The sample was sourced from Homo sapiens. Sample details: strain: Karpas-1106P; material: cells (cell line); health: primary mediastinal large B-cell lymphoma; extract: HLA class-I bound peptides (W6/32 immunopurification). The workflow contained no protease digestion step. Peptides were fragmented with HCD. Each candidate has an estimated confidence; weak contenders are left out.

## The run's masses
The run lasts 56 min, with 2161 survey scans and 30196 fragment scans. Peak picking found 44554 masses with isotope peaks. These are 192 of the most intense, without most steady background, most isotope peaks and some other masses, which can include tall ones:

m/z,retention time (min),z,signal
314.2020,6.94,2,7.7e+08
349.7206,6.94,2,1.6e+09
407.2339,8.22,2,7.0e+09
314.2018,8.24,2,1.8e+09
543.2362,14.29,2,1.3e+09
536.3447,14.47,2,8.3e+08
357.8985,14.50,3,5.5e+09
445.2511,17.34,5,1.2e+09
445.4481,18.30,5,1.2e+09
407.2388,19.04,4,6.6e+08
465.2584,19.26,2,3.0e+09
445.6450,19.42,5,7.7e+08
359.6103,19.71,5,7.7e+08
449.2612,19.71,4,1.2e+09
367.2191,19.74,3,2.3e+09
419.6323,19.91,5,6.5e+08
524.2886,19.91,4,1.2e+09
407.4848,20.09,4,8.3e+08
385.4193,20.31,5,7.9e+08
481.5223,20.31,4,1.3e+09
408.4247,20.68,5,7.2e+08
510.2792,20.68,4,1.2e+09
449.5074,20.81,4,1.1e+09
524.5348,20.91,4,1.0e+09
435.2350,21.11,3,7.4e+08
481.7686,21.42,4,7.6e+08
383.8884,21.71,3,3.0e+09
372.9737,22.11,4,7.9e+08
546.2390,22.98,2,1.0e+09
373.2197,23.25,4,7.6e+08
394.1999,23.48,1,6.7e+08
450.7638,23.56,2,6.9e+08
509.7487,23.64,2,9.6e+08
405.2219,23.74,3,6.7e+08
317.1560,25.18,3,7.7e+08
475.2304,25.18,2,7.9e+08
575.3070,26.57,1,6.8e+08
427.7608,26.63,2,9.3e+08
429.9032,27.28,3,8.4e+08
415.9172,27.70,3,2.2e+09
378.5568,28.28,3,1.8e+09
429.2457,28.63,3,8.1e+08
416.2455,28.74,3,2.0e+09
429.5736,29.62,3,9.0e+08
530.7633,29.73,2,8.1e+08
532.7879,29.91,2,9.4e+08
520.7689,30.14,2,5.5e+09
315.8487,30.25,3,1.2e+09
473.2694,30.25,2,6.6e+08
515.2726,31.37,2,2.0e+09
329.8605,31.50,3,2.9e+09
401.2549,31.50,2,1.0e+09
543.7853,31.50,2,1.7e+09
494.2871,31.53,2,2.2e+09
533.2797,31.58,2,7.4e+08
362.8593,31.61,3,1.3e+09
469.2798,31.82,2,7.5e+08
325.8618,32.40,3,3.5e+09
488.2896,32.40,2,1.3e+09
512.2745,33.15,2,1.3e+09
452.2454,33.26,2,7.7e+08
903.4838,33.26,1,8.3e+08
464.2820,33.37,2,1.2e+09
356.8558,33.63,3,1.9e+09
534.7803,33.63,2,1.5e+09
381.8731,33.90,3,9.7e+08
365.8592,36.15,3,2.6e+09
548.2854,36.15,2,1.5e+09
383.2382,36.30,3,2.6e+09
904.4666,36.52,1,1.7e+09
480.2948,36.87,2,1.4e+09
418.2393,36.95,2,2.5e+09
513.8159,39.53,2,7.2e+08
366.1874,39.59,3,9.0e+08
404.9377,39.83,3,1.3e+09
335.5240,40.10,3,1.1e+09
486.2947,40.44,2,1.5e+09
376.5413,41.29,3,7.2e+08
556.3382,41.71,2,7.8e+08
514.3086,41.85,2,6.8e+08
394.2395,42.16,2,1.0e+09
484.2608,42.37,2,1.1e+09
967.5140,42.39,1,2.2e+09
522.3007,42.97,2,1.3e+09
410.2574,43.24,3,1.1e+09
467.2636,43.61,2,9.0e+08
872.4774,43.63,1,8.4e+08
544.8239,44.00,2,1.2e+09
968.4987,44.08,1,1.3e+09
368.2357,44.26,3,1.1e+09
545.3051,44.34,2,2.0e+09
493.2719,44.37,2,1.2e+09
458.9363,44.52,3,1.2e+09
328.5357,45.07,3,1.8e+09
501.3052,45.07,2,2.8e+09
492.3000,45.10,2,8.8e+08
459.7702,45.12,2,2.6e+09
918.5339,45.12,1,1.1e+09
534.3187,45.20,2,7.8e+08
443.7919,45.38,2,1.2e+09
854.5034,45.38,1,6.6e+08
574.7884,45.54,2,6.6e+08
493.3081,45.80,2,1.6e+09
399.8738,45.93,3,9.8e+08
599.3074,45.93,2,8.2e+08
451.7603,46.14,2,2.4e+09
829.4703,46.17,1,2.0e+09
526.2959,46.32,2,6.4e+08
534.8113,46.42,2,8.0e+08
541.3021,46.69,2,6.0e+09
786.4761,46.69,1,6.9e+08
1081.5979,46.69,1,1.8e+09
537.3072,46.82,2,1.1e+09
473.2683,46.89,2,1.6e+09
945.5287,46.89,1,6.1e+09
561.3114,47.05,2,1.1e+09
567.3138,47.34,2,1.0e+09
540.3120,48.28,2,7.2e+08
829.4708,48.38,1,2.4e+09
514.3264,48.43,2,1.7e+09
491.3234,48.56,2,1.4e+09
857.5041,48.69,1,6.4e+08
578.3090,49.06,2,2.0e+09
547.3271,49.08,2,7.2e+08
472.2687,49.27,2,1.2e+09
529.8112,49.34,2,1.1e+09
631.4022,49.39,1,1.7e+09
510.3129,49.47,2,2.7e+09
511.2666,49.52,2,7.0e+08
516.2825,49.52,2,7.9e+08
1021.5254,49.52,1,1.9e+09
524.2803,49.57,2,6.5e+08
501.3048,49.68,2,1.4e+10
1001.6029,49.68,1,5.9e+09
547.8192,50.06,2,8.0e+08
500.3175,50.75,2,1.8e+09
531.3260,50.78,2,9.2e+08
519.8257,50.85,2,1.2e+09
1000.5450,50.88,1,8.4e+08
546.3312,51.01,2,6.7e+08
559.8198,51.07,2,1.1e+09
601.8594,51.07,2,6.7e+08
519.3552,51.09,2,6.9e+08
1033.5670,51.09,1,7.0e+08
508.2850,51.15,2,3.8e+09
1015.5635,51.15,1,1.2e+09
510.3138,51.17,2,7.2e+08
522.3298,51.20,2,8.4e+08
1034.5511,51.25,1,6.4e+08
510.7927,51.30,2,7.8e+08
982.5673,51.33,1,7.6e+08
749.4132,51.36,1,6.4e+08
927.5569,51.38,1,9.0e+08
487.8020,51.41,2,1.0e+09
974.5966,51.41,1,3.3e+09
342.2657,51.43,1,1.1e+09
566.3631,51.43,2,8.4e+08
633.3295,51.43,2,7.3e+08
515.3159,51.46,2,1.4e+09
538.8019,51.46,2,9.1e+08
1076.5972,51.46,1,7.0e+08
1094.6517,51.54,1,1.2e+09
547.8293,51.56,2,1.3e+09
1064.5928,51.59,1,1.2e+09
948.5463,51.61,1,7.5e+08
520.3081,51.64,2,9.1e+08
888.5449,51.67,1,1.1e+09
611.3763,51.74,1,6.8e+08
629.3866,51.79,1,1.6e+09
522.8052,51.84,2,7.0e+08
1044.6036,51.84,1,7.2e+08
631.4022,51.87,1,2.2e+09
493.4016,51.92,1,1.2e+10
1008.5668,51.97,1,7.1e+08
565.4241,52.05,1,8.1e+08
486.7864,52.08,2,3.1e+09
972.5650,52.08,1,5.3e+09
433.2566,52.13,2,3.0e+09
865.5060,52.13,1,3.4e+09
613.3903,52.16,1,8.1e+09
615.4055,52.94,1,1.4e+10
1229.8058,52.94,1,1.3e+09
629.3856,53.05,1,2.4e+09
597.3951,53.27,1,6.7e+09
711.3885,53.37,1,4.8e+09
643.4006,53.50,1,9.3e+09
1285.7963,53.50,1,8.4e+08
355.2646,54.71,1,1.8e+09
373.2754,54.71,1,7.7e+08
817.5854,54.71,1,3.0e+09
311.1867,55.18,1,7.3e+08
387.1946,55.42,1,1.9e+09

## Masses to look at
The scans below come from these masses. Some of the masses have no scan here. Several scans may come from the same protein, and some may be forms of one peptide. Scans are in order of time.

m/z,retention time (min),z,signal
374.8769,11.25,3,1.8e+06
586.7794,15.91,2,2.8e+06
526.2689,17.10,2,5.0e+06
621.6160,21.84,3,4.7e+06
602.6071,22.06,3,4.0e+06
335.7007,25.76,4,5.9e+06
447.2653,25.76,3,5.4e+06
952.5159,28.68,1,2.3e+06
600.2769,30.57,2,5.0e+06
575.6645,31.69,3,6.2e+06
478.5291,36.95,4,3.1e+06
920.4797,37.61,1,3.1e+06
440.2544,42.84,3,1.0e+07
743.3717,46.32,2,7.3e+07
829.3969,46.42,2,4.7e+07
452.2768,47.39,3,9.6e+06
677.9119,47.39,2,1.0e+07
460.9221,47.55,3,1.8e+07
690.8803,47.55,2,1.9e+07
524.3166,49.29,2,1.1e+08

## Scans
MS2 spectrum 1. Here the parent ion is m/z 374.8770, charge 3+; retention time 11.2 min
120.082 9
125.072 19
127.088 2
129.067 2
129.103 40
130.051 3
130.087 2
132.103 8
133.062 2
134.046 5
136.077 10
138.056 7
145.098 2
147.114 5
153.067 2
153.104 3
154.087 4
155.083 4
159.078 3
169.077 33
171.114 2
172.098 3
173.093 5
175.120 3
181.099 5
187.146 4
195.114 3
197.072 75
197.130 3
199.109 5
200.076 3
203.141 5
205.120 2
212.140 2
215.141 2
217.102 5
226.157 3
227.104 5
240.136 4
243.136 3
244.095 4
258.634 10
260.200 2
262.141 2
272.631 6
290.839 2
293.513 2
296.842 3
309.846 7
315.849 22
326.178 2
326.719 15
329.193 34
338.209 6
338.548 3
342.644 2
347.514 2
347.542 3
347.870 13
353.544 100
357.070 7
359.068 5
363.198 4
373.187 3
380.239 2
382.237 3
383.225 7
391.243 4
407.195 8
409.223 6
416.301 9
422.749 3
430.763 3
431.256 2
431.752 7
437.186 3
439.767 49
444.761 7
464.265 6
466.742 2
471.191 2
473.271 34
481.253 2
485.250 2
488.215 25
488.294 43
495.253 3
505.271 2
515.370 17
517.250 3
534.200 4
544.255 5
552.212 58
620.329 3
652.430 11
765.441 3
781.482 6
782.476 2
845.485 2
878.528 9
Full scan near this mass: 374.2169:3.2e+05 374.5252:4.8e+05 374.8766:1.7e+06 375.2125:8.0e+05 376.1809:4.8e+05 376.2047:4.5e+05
Ranked matches:
1. M(ox)PPEHVRKI, almost certain
Assignments: y1 = 132.103, b2-CH4SO = 181.099, a2 = 217.102, y2 = 260.200, y7+++ = 293.513, y5++ = 326.719, parent-CH4SO+++ = 353.544, y6-H2O++ = 382.237, y6++ = 391.243, b4-CH4SO = 407.195, y3 = 416.301, y7-H2O++ = 430.763, y7-NH3++ = 431.256, y7++ = 439.767, b4 = 471.191, y8++ = 488.294, y4 = 515.370, b5-CH4SO = 544.255, y5 = 652.430, y7 = 878.528

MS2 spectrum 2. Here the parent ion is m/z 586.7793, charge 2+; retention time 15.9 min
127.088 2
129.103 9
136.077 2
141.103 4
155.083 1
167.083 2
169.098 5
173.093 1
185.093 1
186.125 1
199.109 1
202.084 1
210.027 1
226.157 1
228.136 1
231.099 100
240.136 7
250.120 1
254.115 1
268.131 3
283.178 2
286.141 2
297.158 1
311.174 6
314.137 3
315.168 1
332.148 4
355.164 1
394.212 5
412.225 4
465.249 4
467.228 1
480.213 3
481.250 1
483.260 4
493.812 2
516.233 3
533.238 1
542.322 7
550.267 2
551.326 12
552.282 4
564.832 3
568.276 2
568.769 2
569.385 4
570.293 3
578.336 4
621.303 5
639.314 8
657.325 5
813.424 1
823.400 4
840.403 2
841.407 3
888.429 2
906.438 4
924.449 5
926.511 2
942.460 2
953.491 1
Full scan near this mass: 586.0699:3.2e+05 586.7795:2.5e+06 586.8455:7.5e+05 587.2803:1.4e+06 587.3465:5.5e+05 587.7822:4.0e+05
Ranked matches:
1. PAAATASSPSTPD, almost certain
Assignments: a2 = 141.103, internal AT-H2O = 155.083, internal SP-H2O = 167.083, b2 = 169.098, internal AT = 173.093, internal SP = 185.093, internal TP = 199.109, y2 = 231.099, b3 = 240.136, internal PST-H2O = 268.131, a4 = 283.178, internal PST = 286.141, b4 = 311.174, y3-H2O = 314.137, internal AAAT = 315.168, y3 = 332.148, b5-H2O = 394.212, b5 = 412.225, b6-H2O = 465.249, b6 = 483.260, y5 = 516.233, b7-H2O = 552.282, b7 = 570.293, b8-H2O = 639.314, b8 = 657.325, b10-H2O = 823.400, b10 = 841.407, b11-H2O = 924.449, b11 = 942.460

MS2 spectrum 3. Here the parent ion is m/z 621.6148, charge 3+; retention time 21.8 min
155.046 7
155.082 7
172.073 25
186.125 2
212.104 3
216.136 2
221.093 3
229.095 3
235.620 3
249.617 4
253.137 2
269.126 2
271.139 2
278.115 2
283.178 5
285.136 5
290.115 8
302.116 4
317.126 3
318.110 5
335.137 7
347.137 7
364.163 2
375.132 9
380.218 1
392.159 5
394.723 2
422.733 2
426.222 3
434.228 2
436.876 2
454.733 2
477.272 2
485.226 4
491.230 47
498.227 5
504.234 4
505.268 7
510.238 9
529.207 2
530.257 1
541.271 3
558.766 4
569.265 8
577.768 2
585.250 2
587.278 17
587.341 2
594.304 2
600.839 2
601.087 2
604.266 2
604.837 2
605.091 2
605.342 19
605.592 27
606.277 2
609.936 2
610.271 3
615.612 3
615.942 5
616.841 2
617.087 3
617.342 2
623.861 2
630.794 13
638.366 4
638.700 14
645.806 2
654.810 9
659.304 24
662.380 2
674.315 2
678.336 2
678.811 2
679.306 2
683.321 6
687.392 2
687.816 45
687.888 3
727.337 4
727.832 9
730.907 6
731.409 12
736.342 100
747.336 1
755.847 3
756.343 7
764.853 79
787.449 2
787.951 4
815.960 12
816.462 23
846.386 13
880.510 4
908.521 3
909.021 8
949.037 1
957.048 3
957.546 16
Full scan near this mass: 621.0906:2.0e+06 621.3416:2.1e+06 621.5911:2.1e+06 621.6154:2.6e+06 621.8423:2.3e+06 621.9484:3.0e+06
Ranked matches:
1. GNYGPGGSGGSGGYGGRSRY, highly likely
Assignments: b2-NH3 = 155.046, internal GP = 155.082, b2 = 172.073, internal GPG = 212.104, internal YG = 221.093, internal GPGG = 269.126, internal NY = 278.115, b3-H2O = 317.126, b3-NH3 = 318.110, b3 = 335.137, a4 = 364.163, b4-NH3 = 375.132, b4 = 392.159, y17+++ = 510.238, b6-NH3 = 529.207, y10++ = 530.257, y11++ = 558.766, b7-H2O = 585.250, y12++ = 587.278, parent-H2O+++ = 615.612, parent-NH3+++ = 615.942, y13++ = 630.794, y14++ = 659.304, y6-NH3 = 678.336, y15-H2O++ = 678.811, y15-NH3++ = 679.306, y15++ = 687.816, y16-H2O++ = 727.337, y16-NH3++ = 727.832, y16++ = 736.342, y17-H2O++ = 755.847, y17-NH3++ = 756.343, y17++ = 764.853, y18++ = 846.386

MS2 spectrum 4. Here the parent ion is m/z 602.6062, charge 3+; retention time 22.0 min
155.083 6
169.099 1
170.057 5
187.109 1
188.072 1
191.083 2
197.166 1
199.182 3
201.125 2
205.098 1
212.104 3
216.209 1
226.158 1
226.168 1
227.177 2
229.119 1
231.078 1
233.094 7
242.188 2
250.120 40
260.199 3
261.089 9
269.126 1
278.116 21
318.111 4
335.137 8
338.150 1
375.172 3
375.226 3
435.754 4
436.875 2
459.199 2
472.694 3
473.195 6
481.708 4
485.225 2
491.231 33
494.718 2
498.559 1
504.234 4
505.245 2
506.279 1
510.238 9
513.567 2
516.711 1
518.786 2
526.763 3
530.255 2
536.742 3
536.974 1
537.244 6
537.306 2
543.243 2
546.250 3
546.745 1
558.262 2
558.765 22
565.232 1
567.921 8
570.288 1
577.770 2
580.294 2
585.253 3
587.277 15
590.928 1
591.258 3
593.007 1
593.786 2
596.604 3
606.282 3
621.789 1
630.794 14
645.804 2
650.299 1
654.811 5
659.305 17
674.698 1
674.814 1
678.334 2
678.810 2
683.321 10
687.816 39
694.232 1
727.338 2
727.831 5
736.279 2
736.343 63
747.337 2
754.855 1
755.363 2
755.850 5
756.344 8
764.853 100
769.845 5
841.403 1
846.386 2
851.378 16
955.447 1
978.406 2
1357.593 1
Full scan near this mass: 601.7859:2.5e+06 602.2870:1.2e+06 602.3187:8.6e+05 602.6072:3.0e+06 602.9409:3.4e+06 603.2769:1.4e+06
Compared with scan 3, this peptide measures about 57.03 Da lighter. Recurring here: that scan's y12++, y13++, y14++, y15++, y16++, y17++, y17+++ and y18++. Moved by the same mass: that scan's b3 to 278.116 (b2 here), b4 to 335.137 (b3 here).
Ranked matches:
1. NYGPGGSGGSGGYGGRSRY, almost certain
Assignments: internal GP = 155.083, internal GPG = 212.104, a2 = 250.120, b2-NH3 = 261.089, internal GPGG = 269.126, b2 = 278.116, b3-NH3 = 318.111, b3 = 335.137, internal YGPG = 375.172, y16+++ = 491.231, y17+++ = 510.238, y10++ = 530.255, y11++ = 558.765, y12++ = 587.277, parent-H2O+++ = 596.604, y13-H2O++ = 621.789, y13++ = 630.794, y14-H2O++ = 650.299, y14++ = 659.305, y6-NH3 = 678.334, y15-H2O++ = 678.810, y15++ = 687.816, y16-H2O++ = 727.338, y16-NH3++ = 727.831, y16++ = 736.343, y17-H2O++ = 755.850, y17-NH3++ = 756.344, y17++ = 764.853, y7-NH3 = 841.403, y18++ = 846.386, y9-NH3 = 955.447, y15-NH3 = 1357.593

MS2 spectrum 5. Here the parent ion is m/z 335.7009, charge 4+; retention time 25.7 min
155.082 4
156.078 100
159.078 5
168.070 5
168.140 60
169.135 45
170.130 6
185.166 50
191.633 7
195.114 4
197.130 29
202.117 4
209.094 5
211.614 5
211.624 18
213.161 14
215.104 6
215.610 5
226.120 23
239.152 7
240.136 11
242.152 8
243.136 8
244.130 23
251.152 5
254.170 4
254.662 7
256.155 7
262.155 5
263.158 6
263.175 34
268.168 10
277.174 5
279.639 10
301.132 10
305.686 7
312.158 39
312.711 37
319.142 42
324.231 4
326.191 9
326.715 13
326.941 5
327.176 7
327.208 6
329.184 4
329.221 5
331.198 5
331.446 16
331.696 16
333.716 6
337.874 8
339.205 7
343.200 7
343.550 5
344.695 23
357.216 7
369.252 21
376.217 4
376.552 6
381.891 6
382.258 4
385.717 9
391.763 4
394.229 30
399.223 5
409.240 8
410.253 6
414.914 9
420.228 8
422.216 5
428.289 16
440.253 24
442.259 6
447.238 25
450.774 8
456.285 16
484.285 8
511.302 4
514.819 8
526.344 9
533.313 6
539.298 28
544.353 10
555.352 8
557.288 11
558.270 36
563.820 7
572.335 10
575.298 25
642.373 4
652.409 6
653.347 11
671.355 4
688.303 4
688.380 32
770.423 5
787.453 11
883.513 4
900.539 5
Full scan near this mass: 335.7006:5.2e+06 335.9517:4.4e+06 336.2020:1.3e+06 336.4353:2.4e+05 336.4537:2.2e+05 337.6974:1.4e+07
Ranked matches:
1. PVDKIVLQKYH, almost certain
Assignments: y1 = 156.078, a2 = 169.135, internal IV-CO = 185.166, b2 = 197.130, b4-H2O++ = 211.624, internal IV = 213.161, internal VD = 215.104, y3-NH3++ = 215.610, internal LQ = 242.152, internal DK = 244.130, y6+++ = 263.158, b5-H2O++ = 268.168, b5++ = 277.174, y4-NH3++ = 279.639, y2-H2O = 301.132, b3 = 312.158, y2 = 319.142, parent-H2O++++ = 331.198, parent-NH3++++ = 331.446, parent-NH3++++ 13C = 331.696, internal VDK = 343.200, y8+++ = 343.550, y5++ = 344.695, internal DKI = 357.216, y9+++ = 381.891, y6-NH3++ = 385.717, y6++ = 394.229, y10+++ = 414.914, internal QKY = 420.228, b4 = 440.253, y7-NH3++ = 442.259, y3 = 447.238, y7++ = 450.774, internal VDKI = 456.285, y8++ = 514.819, internal LQKY = 533.313, y4-H2O = 557.288, y4-NH3 = 558.270, y9-NH3++ = 563.820, y9++ = 572.335, y4 = 575.298, b6 = 652.409, y5-NH3 = 671.355, y5 = 688.380, y6-NH3 = 770.423, y6 = 787.453, y7-NH3 = 883.513, y7 = 900.539

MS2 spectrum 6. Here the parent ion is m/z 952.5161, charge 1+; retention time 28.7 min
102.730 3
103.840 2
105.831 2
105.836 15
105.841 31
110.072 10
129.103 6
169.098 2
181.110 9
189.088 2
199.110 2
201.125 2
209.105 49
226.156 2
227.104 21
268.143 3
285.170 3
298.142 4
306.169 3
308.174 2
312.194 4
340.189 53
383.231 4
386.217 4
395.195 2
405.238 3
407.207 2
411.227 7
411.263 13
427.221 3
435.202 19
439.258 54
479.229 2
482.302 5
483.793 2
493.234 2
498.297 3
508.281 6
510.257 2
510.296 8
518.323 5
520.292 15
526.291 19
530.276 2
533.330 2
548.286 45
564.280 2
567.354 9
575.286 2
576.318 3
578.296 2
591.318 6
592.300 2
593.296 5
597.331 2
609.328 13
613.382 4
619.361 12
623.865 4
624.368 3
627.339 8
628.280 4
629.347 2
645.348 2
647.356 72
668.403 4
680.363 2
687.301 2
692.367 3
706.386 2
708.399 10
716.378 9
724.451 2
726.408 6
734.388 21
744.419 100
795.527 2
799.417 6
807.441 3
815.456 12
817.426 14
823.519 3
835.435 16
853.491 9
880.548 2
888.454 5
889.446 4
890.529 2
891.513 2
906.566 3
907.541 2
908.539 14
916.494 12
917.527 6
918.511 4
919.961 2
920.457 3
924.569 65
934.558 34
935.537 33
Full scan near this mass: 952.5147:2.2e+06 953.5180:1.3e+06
Ranked matches:
1. HAPEIVSTV, almost certain
Assignments: imm H = 110.072, a2 = 181.110, y2-H2O = 201.125, b2 = 209.105, internal APE = 298.142, y3 = 306.169, internal PEI = 340.189, y4 = 405.238, a4 = 407.207, internal APEI = 411.227, b4 = 435.202, internal PEIV = 439.258, y5 = 518.323, a5 = 520.292, internal PEIVS = 526.291, b5-H2O = 530.276, b5 = 548.286, a6 = 619.361, internal PEIVST = 627.339, b6-H2O = 629.347, b6 = 647.356, b7-H2O = 716.378, y7-H2O = 726.408, b7 = 734.388, y7 = 744.419, a8 = 807.441, y8 = 815.456, b8-H2O = 817.426, b8 = 835.435

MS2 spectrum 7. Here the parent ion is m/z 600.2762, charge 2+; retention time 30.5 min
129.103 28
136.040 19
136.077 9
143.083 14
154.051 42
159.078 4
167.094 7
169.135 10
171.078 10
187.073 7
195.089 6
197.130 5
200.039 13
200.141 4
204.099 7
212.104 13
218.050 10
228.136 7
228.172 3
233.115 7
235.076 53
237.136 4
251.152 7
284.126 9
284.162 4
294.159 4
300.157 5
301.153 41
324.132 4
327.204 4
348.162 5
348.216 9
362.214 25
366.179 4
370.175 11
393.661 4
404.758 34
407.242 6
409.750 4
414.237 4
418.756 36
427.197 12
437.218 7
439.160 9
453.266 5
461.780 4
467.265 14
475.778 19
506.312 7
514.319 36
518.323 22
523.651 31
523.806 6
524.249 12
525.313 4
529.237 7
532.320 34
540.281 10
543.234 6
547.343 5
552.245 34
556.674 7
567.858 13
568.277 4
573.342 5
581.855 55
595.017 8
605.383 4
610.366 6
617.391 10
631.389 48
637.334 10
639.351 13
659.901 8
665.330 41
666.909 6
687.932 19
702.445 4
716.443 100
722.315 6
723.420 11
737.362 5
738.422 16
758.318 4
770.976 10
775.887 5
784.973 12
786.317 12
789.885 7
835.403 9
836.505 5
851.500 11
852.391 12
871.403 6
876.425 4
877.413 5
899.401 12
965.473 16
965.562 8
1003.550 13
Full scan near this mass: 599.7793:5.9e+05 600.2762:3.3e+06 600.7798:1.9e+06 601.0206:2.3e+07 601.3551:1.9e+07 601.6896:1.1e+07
Ranked matches:
1. SM(ox)LDADHLPNA, highly likely
Assignments: b2-CH4SO = 171.078, y2-NH3 = 187.073, y2 = 204.099, b2 = 235.076, y3-NH3 = 284.126, b3-CH4SO = 284.162, y3 = 301.153, b3 = 348.162, b7++ = 393.661, y4 = 414.237, parent-CH4SO++ = 568.277, b7-CH4SO = 722.315, y7 = 737.362, a7 = 758.318, b7 = 786.317, b8-CH4SO = 835.403, y8 = 852.391, a8 = 871.403, b8 = 899.401, y9 = 965.473

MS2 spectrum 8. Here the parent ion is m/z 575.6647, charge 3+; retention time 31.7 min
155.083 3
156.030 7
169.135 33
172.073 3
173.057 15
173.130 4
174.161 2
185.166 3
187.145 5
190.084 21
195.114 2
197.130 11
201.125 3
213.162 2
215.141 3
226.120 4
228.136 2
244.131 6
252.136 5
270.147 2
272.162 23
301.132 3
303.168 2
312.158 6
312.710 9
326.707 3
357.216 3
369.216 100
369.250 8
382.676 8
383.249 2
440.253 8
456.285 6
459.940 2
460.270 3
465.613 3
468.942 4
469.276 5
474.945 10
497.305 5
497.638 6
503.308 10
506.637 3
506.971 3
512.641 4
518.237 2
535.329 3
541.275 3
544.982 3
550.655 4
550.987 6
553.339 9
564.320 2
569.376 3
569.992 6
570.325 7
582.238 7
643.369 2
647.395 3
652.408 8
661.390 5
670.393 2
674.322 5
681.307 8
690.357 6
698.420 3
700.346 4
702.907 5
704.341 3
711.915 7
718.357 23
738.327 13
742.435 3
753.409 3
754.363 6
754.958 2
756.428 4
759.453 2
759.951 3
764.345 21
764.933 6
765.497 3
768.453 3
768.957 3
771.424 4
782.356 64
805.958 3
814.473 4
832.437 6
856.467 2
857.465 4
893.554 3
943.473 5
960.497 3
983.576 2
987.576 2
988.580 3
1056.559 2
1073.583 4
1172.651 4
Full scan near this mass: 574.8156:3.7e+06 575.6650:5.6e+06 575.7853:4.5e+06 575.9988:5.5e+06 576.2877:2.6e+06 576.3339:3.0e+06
Compared with scan 5, this peptide measures about 385.20 Da heavier. The peaks in common include that scan's b2, b3, b4 and b6. Shifted by that mass: scan 5's y1 to 541.275 (y5 here), y2 to 704.341 (y6 here), y3 to 832.437 (y7 here), y4 to 960.497 (y8 here), y5 to 1073.583 (y9 here).
Ranked matches:
1. PVDKIVLQKYHTING, almost certain
Assignments: a2 = 169.135, y2-H2O = 172.073, y2-NH3 = 173.057, y2 = 190.084, b2 = 197.130, y3 = 303.168, b3 = 312.158, b6++ = 326.707, internal DKI = 357.216, b7++ = 383.249, b4 = 440.253, internal VDKI = 456.285, b5-H2O = 535.329, y5 = 541.275, b5 = 553.339, parent-NH3+++ = 569.992, parent-NH3+++ 13C = 570.325, y11++ = 643.369, b6 = 652.408, b11++ = 661.390, y12-H2O++ = 698.420, b12-H2O++ = 702.907, y6 = 704.341, b12++ = 711.915, b13-H2O++ = 759.453, b13-H2O++ 13C = 759.951, y13++ = 764.933, b7 = 765.497, b13++ = 768.453, b13++ 13C = 768.957, y14-NH3++ = 805.958, y14++ = 814.473, y7 = 832.437, b8 = 893.554, y8-NH3 = 943.473, y8 = 960.497, y9-NH3 = 1056.559, y9 = 1073.583, y10 = 1172.651

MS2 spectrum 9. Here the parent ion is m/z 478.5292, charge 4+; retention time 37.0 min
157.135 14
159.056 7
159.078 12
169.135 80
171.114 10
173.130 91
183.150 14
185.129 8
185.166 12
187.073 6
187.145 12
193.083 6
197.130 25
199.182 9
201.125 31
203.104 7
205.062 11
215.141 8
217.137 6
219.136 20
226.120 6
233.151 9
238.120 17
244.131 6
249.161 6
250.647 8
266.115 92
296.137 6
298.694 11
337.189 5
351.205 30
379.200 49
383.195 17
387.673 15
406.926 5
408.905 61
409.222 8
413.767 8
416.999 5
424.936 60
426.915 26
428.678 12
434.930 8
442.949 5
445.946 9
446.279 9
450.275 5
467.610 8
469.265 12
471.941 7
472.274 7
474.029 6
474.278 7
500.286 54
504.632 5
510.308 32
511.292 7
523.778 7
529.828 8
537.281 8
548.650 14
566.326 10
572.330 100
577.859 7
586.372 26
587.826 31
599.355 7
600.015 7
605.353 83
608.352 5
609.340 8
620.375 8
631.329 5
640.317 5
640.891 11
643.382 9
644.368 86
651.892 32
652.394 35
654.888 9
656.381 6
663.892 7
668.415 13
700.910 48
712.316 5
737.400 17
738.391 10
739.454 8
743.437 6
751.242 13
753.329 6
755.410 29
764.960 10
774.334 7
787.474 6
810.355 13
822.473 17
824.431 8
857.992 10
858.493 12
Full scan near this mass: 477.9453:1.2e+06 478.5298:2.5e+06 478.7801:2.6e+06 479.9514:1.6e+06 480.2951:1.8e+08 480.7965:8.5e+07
Ranked matches:
1. PVADKLLKRASTMPRLD, almost certain
Assignments: a2 = 169.135, b2 = 197.130, y4++ = 250.647, b4 = 383.195, y12+++ = 467.610, parent-H2O++++ = 474.029, parent-NH3++++ = 474.278, y4 = 500.286, y13+++ = 510.308, b5 = 511.292, y9++ = 523.778, y14+++ = 548.650, y15+++ = 572.330, y10++ = 587.826, y16+++ = 605.353, y5 = 631.329, b12++ = 640.891, y11++ = 644.368, y12++ = 700.910, y13++ = 764.960, y14++ = 822.473, y15++ = 857.992, y15++ 13C = 858.493

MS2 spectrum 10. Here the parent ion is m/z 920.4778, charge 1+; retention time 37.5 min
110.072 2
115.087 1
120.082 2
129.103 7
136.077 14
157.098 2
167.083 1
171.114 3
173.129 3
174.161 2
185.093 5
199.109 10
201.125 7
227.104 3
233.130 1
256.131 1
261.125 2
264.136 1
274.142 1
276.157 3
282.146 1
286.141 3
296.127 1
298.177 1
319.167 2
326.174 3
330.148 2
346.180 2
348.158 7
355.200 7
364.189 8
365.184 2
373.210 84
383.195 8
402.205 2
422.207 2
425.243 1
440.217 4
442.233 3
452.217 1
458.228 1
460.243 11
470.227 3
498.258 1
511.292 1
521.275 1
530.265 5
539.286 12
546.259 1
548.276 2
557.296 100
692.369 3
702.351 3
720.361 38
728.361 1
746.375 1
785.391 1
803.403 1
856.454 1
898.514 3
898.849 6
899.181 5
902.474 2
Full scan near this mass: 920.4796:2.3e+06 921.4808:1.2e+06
Ranked matches:
1. SIYPSPTGV, almost certain
Assignments: imm Y = 136.077, y2-H2O = 157.098, internal PS-H2O = 167.083, internal PT-CO = 171.114, a2 = 173.129, internal PS = 185.093, internal PT = 199.109, b2 = 201.125, internal YP-CO = 233.130, internal PTG = 256.131, internal YP = 261.125, internal PSP-H2O = 264.136, y3 = 276.157, internal PSP = 282.146, internal SPT = 286.141, internal YPS-H2O = 330.148, internal YPS = 348.158, y4-H2O = 355.200, b3 = 364.189, y4 = 373.210, internal PSPT = 383.195, internal PSPTG = 440.217, y5-H2O = 442.233, y5 = 460.243, b5-H2O = 530.265, y6-H2O = 539.286, b5 = 548.276, y6 = 557.296, y7-H2O = 702.351, y7 = 720.361, b7-H2O = 728.361, b7 = 746.375, b8-H2O = 785.391, b8 = 803.403, parent-H2O = 902.474

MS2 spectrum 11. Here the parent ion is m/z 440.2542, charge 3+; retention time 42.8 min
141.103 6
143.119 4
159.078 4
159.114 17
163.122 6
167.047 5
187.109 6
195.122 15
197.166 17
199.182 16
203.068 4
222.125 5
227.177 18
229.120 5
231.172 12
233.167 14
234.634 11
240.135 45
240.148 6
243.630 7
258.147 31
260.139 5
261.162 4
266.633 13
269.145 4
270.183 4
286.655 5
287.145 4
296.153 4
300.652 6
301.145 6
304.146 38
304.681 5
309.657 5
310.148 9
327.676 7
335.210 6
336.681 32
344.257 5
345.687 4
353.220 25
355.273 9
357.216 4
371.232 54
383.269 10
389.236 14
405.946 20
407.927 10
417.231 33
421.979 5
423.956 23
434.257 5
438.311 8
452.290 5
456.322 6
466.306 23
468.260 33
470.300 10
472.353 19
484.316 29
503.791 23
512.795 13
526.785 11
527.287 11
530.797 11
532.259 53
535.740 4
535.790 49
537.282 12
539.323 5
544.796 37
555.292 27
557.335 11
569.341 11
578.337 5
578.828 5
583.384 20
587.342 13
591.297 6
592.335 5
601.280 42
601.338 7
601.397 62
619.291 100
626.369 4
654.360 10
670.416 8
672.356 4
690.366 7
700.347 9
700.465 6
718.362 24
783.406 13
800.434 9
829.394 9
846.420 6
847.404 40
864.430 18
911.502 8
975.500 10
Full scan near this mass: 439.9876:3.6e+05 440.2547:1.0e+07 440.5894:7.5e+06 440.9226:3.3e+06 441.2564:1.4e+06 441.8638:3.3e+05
Ranked matches:
1. RM(ox)LDSVEKLLV, almost certain
Assignments: internal SV-CO = 159.114, internal SV = 187.109, internal LL-CO = 199.182, internal DS = 203.068, internal LL = 227.177, internal LD = 229.120, y2 = 231.172, internal EK-H2O = 240.135, b2-CH4SO = 240.148, internal EK = 258.147, b4++ = 266.633, b5-H2O++ = 301.145, b2 = 304.146, b5++ = 310.148, y3 = 344.257, internal EKL-H2O = 353.220, internal KLL = 355.273, internal VEK = 357.216, internal EKL = 371.232, a3 = 389.236, b3 = 417.231, b4-CH4SO = 468.260, internal VEKL = 470.300, y4 = 472.353, internal EKLL = 484.316, b4 = 532.259, b9-H2O++ = 535.790, b9++ = 544.796, b5-CH4SO = 555.292, y5-H2O = 583.384, a5 = 591.297, b10-H2O++ = 592.335, b5-H2O = 601.280, b10++ = 601.338, y5 = 601.397, b5 = 619.291, b6-CH4SO = 654.360, a6 = 690.366, b6-H2O = 700.347, y6 = 700.465, b6 = 718.362, b7-CH4SO = 783.406, b7-H2O = 829.394, b7 = 847.404, b8-CH4SO = 911.502, b8 = 975.500

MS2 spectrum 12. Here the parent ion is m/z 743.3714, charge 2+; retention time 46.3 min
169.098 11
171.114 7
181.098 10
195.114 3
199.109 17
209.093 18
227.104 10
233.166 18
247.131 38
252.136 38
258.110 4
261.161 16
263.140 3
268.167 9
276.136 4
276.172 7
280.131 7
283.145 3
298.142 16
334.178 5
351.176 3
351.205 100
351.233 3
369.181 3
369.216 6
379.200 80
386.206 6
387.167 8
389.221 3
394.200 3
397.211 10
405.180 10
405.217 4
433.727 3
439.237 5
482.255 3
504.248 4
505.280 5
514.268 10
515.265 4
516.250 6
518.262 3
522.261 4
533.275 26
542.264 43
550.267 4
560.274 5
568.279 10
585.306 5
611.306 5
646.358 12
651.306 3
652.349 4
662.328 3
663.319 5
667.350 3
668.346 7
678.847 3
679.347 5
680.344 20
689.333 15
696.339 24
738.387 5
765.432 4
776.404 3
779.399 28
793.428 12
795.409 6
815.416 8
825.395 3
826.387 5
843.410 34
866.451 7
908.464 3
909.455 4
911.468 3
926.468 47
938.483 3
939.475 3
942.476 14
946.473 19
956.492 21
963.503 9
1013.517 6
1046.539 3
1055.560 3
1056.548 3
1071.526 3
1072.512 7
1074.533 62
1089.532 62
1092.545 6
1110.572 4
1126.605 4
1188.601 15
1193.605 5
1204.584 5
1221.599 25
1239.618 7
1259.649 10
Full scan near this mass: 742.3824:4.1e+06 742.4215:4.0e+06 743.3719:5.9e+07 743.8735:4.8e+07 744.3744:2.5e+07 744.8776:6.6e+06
Ranked matches:
1. EPAVYFKEQFLD, almost certain
Assignments: internal PA = 169.098, internal AV = 171.114, a2 = 199.109, b2-H2O = 209.093, b2 = 227.104, internal FL-CO = 233.166, y2 = 247.131, internal EQ = 258.110, internal FL = 261.161, internal VY = 263.140, internal PAV = 268.167, internal QF = 276.136, internal FK = 276.172, b3-H2O = 280.131, b3 = 298.142, internal AVY = 334.178, a4 = 369.216, b4-H2O = 379.200, internal KEQ = 386.206, internal EQF-H2O = 387.167, internal QFL = 389.221, y3 = 394.200, b4 = 397.211, internal EQF = 405.180, internal FKE = 405.217, internal YFK = 439.237, y4-H2O = 504.248, internal EQFL = 518.262, y4 = 522.261, internal FKEQ = 533.275, b5-H2O = 542.264, b5 = 560.274, internal YFKE = 568.279, b10-H2O++ = 611.306, y5 = 651.306, b11-NH3++ = 668.346, y11++ = 678.847, b6-H2O = 689.333, y6 = 779.399, y7-H2O = 908.464, y7 = 926.468, b8-H2O = 946.473, y8-H2O = 1071.526, y8-NH3 = 1072.512, b9-H2O = 1074.533, y8 = 1089.532, b9 = 1092.545, y9 = 1188.601, b10-H2O = 1221.599, b10 = 1239.618, y10 = 1259.649

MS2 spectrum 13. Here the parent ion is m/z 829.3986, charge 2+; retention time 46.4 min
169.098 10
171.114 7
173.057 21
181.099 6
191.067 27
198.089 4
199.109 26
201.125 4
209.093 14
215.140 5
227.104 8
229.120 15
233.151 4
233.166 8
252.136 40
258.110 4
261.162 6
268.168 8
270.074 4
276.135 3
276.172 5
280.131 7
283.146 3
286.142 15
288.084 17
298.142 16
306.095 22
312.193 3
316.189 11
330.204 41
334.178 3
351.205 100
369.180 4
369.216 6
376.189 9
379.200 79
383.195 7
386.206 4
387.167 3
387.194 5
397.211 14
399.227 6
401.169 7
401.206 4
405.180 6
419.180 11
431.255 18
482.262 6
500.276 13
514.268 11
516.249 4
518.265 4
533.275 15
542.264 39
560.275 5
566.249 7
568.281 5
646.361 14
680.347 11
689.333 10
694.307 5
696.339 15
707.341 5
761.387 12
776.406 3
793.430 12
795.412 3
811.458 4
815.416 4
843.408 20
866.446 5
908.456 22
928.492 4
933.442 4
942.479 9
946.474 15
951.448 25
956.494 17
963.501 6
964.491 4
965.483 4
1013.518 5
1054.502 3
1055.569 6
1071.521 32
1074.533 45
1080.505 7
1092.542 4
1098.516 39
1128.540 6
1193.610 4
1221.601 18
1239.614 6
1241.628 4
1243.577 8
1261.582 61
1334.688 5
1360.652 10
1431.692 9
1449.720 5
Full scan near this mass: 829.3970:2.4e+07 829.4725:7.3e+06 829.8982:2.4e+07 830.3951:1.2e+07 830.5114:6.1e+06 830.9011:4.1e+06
Against scan 12, the neutral mass is about 172.05 Da heavier. Shared peaks include that scan's b2, b3, b4, b5, b9 and b10. Shifted by that mass: scan 12's y2 to 419.180 (y4 here), y3 to 566.249 (y5 here), y4 to 694.307 (y6 here), y6 to 951.448 (y8 here), y7 to 1098.516 (y9 here).
Ranked matches:
1. EPAVYFKEQFLDGD, almost certain
Assignments: internal PA = 169.098, internal AV = 171.114, y2-H2O = 173.057, y2 = 191.067, a2 = 199.109, internal LD-CO = 201.125, b2-H2O = 209.093, b2 = 227.104, internal LD = 229.120, internal FL-CO = 233.166, internal EQ = 258.110, internal FL = 261.162, internal PAV = 268.168, internal QF = 276.135, internal FK = 276.172, b3-H2O = 280.131, internal LDG = 286.142, y3-H2O = 288.084, b3 = 298.142, y3 = 306.095, internal AVY = 334.178, a4 = 369.216, internal FLD = 376.189, b4-H2O = 379.200, internal KEQ = 386.206, internal EQF-H2O = 387.167, b4 = 397.211, y4-H2O = 401.169, internal EQF = 405.180, y4 = 419.180, internal EQFL = 518.265, internal FKEQ = 533.275, b5-H2O = 542.264, b5 = 560.275, y5 = 566.249, internal YFKE = 568.281, b6-H2O = 689.333, y6 = 694.307, b6 = 707.341, y8-H2O = 933.442, b8-H2O = 946.474, y8 = 951.448, b8 = 964.491, b9-H2O = 1074.533, y9-H2O = 1080.505, b9 = 1092.542, y9 = 1098.516, b10-H2O = 1221.601, b10 = 1239.614, y10-H2O = 1243.577, y10 = 1261.582, b11-H2O = 1334.688, y11 = 1360.652, y12 = 1431.692, b12-H2O = 1449.720

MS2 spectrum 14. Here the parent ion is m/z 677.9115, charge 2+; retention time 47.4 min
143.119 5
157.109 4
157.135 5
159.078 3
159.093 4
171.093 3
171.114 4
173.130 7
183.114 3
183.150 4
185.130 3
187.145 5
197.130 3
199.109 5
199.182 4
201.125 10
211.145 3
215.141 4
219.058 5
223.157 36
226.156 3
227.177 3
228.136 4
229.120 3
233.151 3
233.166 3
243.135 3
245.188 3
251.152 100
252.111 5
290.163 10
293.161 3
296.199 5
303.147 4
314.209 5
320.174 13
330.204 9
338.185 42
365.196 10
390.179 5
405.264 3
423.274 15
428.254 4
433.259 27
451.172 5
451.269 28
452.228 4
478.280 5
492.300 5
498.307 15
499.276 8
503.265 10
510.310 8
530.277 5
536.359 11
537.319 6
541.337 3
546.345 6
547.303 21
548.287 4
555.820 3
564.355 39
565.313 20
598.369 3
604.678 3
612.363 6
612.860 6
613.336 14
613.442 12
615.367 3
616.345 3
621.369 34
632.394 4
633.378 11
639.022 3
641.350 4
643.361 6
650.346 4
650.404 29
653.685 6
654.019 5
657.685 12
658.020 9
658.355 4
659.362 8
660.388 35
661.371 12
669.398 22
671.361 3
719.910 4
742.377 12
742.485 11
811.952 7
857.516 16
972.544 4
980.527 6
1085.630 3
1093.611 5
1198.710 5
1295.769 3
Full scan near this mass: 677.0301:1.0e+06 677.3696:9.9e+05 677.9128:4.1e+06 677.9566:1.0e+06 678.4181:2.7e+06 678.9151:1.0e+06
Ranked matches:
1. RLIDDEVRILI, almost certain
Assignments: y2-H2O = 227.177, y2 = 245.188, b4 = 498.307, b8++ = 499.276, b9-NH3++ = 547.303, b9++ = 555.820, b10++ = 612.363, b10++ 13C = 612.860, b5 = 613.336, y5 = 613.442, parent-NH3++ = 669.398, b6 = 742.377, y6 = 742.485, y7 = 857.516, y8 = 972.544, b8-NH3 = 980.527, y9 = 1085.630, b9-NH3 = 1093.611, y10 = 1198.710

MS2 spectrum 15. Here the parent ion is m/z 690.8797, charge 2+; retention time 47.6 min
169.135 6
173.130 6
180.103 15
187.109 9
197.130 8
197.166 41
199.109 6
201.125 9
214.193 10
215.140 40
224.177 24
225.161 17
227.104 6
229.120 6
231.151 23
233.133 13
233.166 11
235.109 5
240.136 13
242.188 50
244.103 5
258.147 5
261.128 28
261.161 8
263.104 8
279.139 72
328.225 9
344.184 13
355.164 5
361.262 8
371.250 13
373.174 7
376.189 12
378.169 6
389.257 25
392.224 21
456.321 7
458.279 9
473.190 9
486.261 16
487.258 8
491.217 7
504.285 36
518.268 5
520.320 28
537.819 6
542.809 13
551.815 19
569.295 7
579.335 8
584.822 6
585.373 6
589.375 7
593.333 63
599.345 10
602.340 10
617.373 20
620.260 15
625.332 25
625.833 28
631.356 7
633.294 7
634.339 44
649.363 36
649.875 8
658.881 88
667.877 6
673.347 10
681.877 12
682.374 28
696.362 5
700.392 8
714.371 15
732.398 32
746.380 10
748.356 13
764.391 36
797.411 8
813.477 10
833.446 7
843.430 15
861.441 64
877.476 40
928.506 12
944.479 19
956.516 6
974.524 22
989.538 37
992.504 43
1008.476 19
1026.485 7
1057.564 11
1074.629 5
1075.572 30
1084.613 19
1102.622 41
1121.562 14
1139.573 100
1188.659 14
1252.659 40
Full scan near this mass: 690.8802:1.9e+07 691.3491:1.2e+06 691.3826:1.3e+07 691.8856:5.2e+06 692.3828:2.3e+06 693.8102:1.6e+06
Ranked matches:
1. KLFDLDEKLM(ox)L, almost certain
Assignments: internal DL-CO = 201.125, a2 = 214.193, y2-CH4SO = 215.140, b2-H2O = 224.177, b2-NH3 = 225.161, internal DL = 229.120, internal LF-CO = 233.166, internal FD-CO = 235.109, internal EK-H2O = 240.136, b2 = 242.188, internal EK = 258.147, y2-H2O = 261.128, internal LF = 261.161, internal FD = 263.104, y2 = 279.139, y3-CH4SO = 328.225, internal DEK-H2O = 355.164, a3 = 361.262, b3-H2O = 371.250, internal DEK = 373.174, internal LFD = 376.189, b3 = 389.257, y3 = 392.224, y4-CH4SO = 456.321, internal DLDE = 473.190, internal LDEK = 486.261, b4-NH3 = 487.258, internal FDLD = 491.217, b4 = 504.285, internal EKLM(ox) = 518.268, y4 = 520.320, b9-H2O++ = 542.809, b9++ = 551.815, a5 = 589.375, b5 = 617.373, b10++ = 625.332, b10++ 13C = 625.833, y5-H2O = 631.356, y5 = 649.363, parent-CH4SO++ = 658.881, parent-H2O++ = 681.877, y6-CH4SO = 700.392, b6 = 732.398, y6-H2O = 746.380, y6 = 764.391, y7-CH4SO = 813.477, a7 = 833.446, b7-H2O = 843.430, b7 = 861.441, y7 = 877.476, y8-CH4SO = 928.506, b8 = 989.538, y8 = 992.504, a9 = 1074.629, y9-CH4SO = 1075.572, b9-H2O = 1084.613, b9 = 1102.622, y9-H2O = 1121.562, y9 = 1139.573, y10-CH4SO = 1188.659, y10 = 1252.659

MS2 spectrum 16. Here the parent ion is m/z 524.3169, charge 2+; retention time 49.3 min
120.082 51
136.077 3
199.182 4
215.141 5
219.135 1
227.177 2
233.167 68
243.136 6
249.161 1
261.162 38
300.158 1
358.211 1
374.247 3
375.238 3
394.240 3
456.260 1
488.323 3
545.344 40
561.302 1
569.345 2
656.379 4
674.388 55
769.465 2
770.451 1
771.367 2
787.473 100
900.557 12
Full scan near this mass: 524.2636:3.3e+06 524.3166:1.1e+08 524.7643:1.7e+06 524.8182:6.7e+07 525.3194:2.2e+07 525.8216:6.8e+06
Ranked matches:
1. FLLEGIRSL, almost certain
Assignments: imm F = 120.082, internal LL-CO = 199.182, internal LE-CO = 215.141, y2 = 219.135, internal LL = 227.177, a2 = 233.167, internal LE = 243.136, b2 = 261.162, internal LEG = 300.158, y3-NH3 = 358.211, b3 = 374.247, y3 = 375.238, y7++ = 394.240, internal EGIR = 456.260, y4 = 488.323, y5 = 545.344, y6-H2O = 656.379, y6 = 674.388, y7-H2O = 769.465, y7-NH3 = 770.451, y7 = 787.473, y8 = 900.557

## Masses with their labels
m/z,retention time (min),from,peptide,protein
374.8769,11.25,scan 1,M(ox)PPEHVRKI,PRPF8
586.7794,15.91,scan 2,PAAATASSPSTPD,UBQLN4
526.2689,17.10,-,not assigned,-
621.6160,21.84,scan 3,GNYGPGGSGGSGGYGGRSRY,HNRNPA2B1
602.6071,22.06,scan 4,NYGPGGSGGSGGYGGRSRY,HNRNPA2B1
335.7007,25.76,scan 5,PVDKIVLQKYH,HNRNPA2B1
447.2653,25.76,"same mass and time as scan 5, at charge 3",PVDKIVLQKYH,HNRNPA2B1
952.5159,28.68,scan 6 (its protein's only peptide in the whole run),HAPEIVSTV,SETD2 (rests on one peptide)
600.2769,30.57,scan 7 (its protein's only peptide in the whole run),SM(ox)LDADHLPNA,LPIN2 (rests on one peptide)
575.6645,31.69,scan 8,PVDKIVLQKYHTING,HNRNPA2B1
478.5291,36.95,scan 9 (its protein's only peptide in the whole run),PVADKLLKRASTMPRLD,RBM22 (rests on one peptide)
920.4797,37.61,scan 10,SIYPSPTGV,PRPF8
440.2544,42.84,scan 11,RM(ox)LDSVEKLLV,NCKAP1L
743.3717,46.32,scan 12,EPAVYFKEQFLD,CALR
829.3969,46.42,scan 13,EPAVYFKEQFLDGD,CALR
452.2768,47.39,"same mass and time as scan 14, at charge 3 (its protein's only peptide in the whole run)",RLIDDEVRILI,AFG3L2 (rests on one peptide)
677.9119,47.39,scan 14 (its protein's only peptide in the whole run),RLIDDEVRILI,AFG3L2 (rests on one peptide)
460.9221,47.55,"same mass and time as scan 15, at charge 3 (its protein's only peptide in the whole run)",KLFDLDEKLM(ox)L,SAAL1 (rests on one peptide)
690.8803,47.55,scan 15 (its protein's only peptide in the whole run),KLFDLDEKLM(ox)L,SAAL1 (rests on one peptide)
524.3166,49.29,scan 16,FLLEGIRSL,NCKAP1L

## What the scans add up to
- Scans 1 and 10: 2 peptides of Pre-mRNA-processing-splicing factor 8 (PRPF8, Q6P2Q9). These scans cover residues 61-69 and 1693-1701 of its 2335 residues.
- Scans 3, 4, 5 and 8: 4 peptides of Heterogeneous nuclear ribonucleoproteins A2/B1 (HNRNPA2B1, P22626). These scans cover residues 165-179 and 334-353 of its 353 residues.
- Scans 11 and 16: 2 peptides of Nck-associated protein 1-like (NCKAP1L, P55160). These scans cover residues 409-417 and 523-533 of its 1127 residues.
- Scans 12 and 13: 2 peptides of Calreticulin (CALR, P27797). These scans cover residues 18-31 of its 417 residues.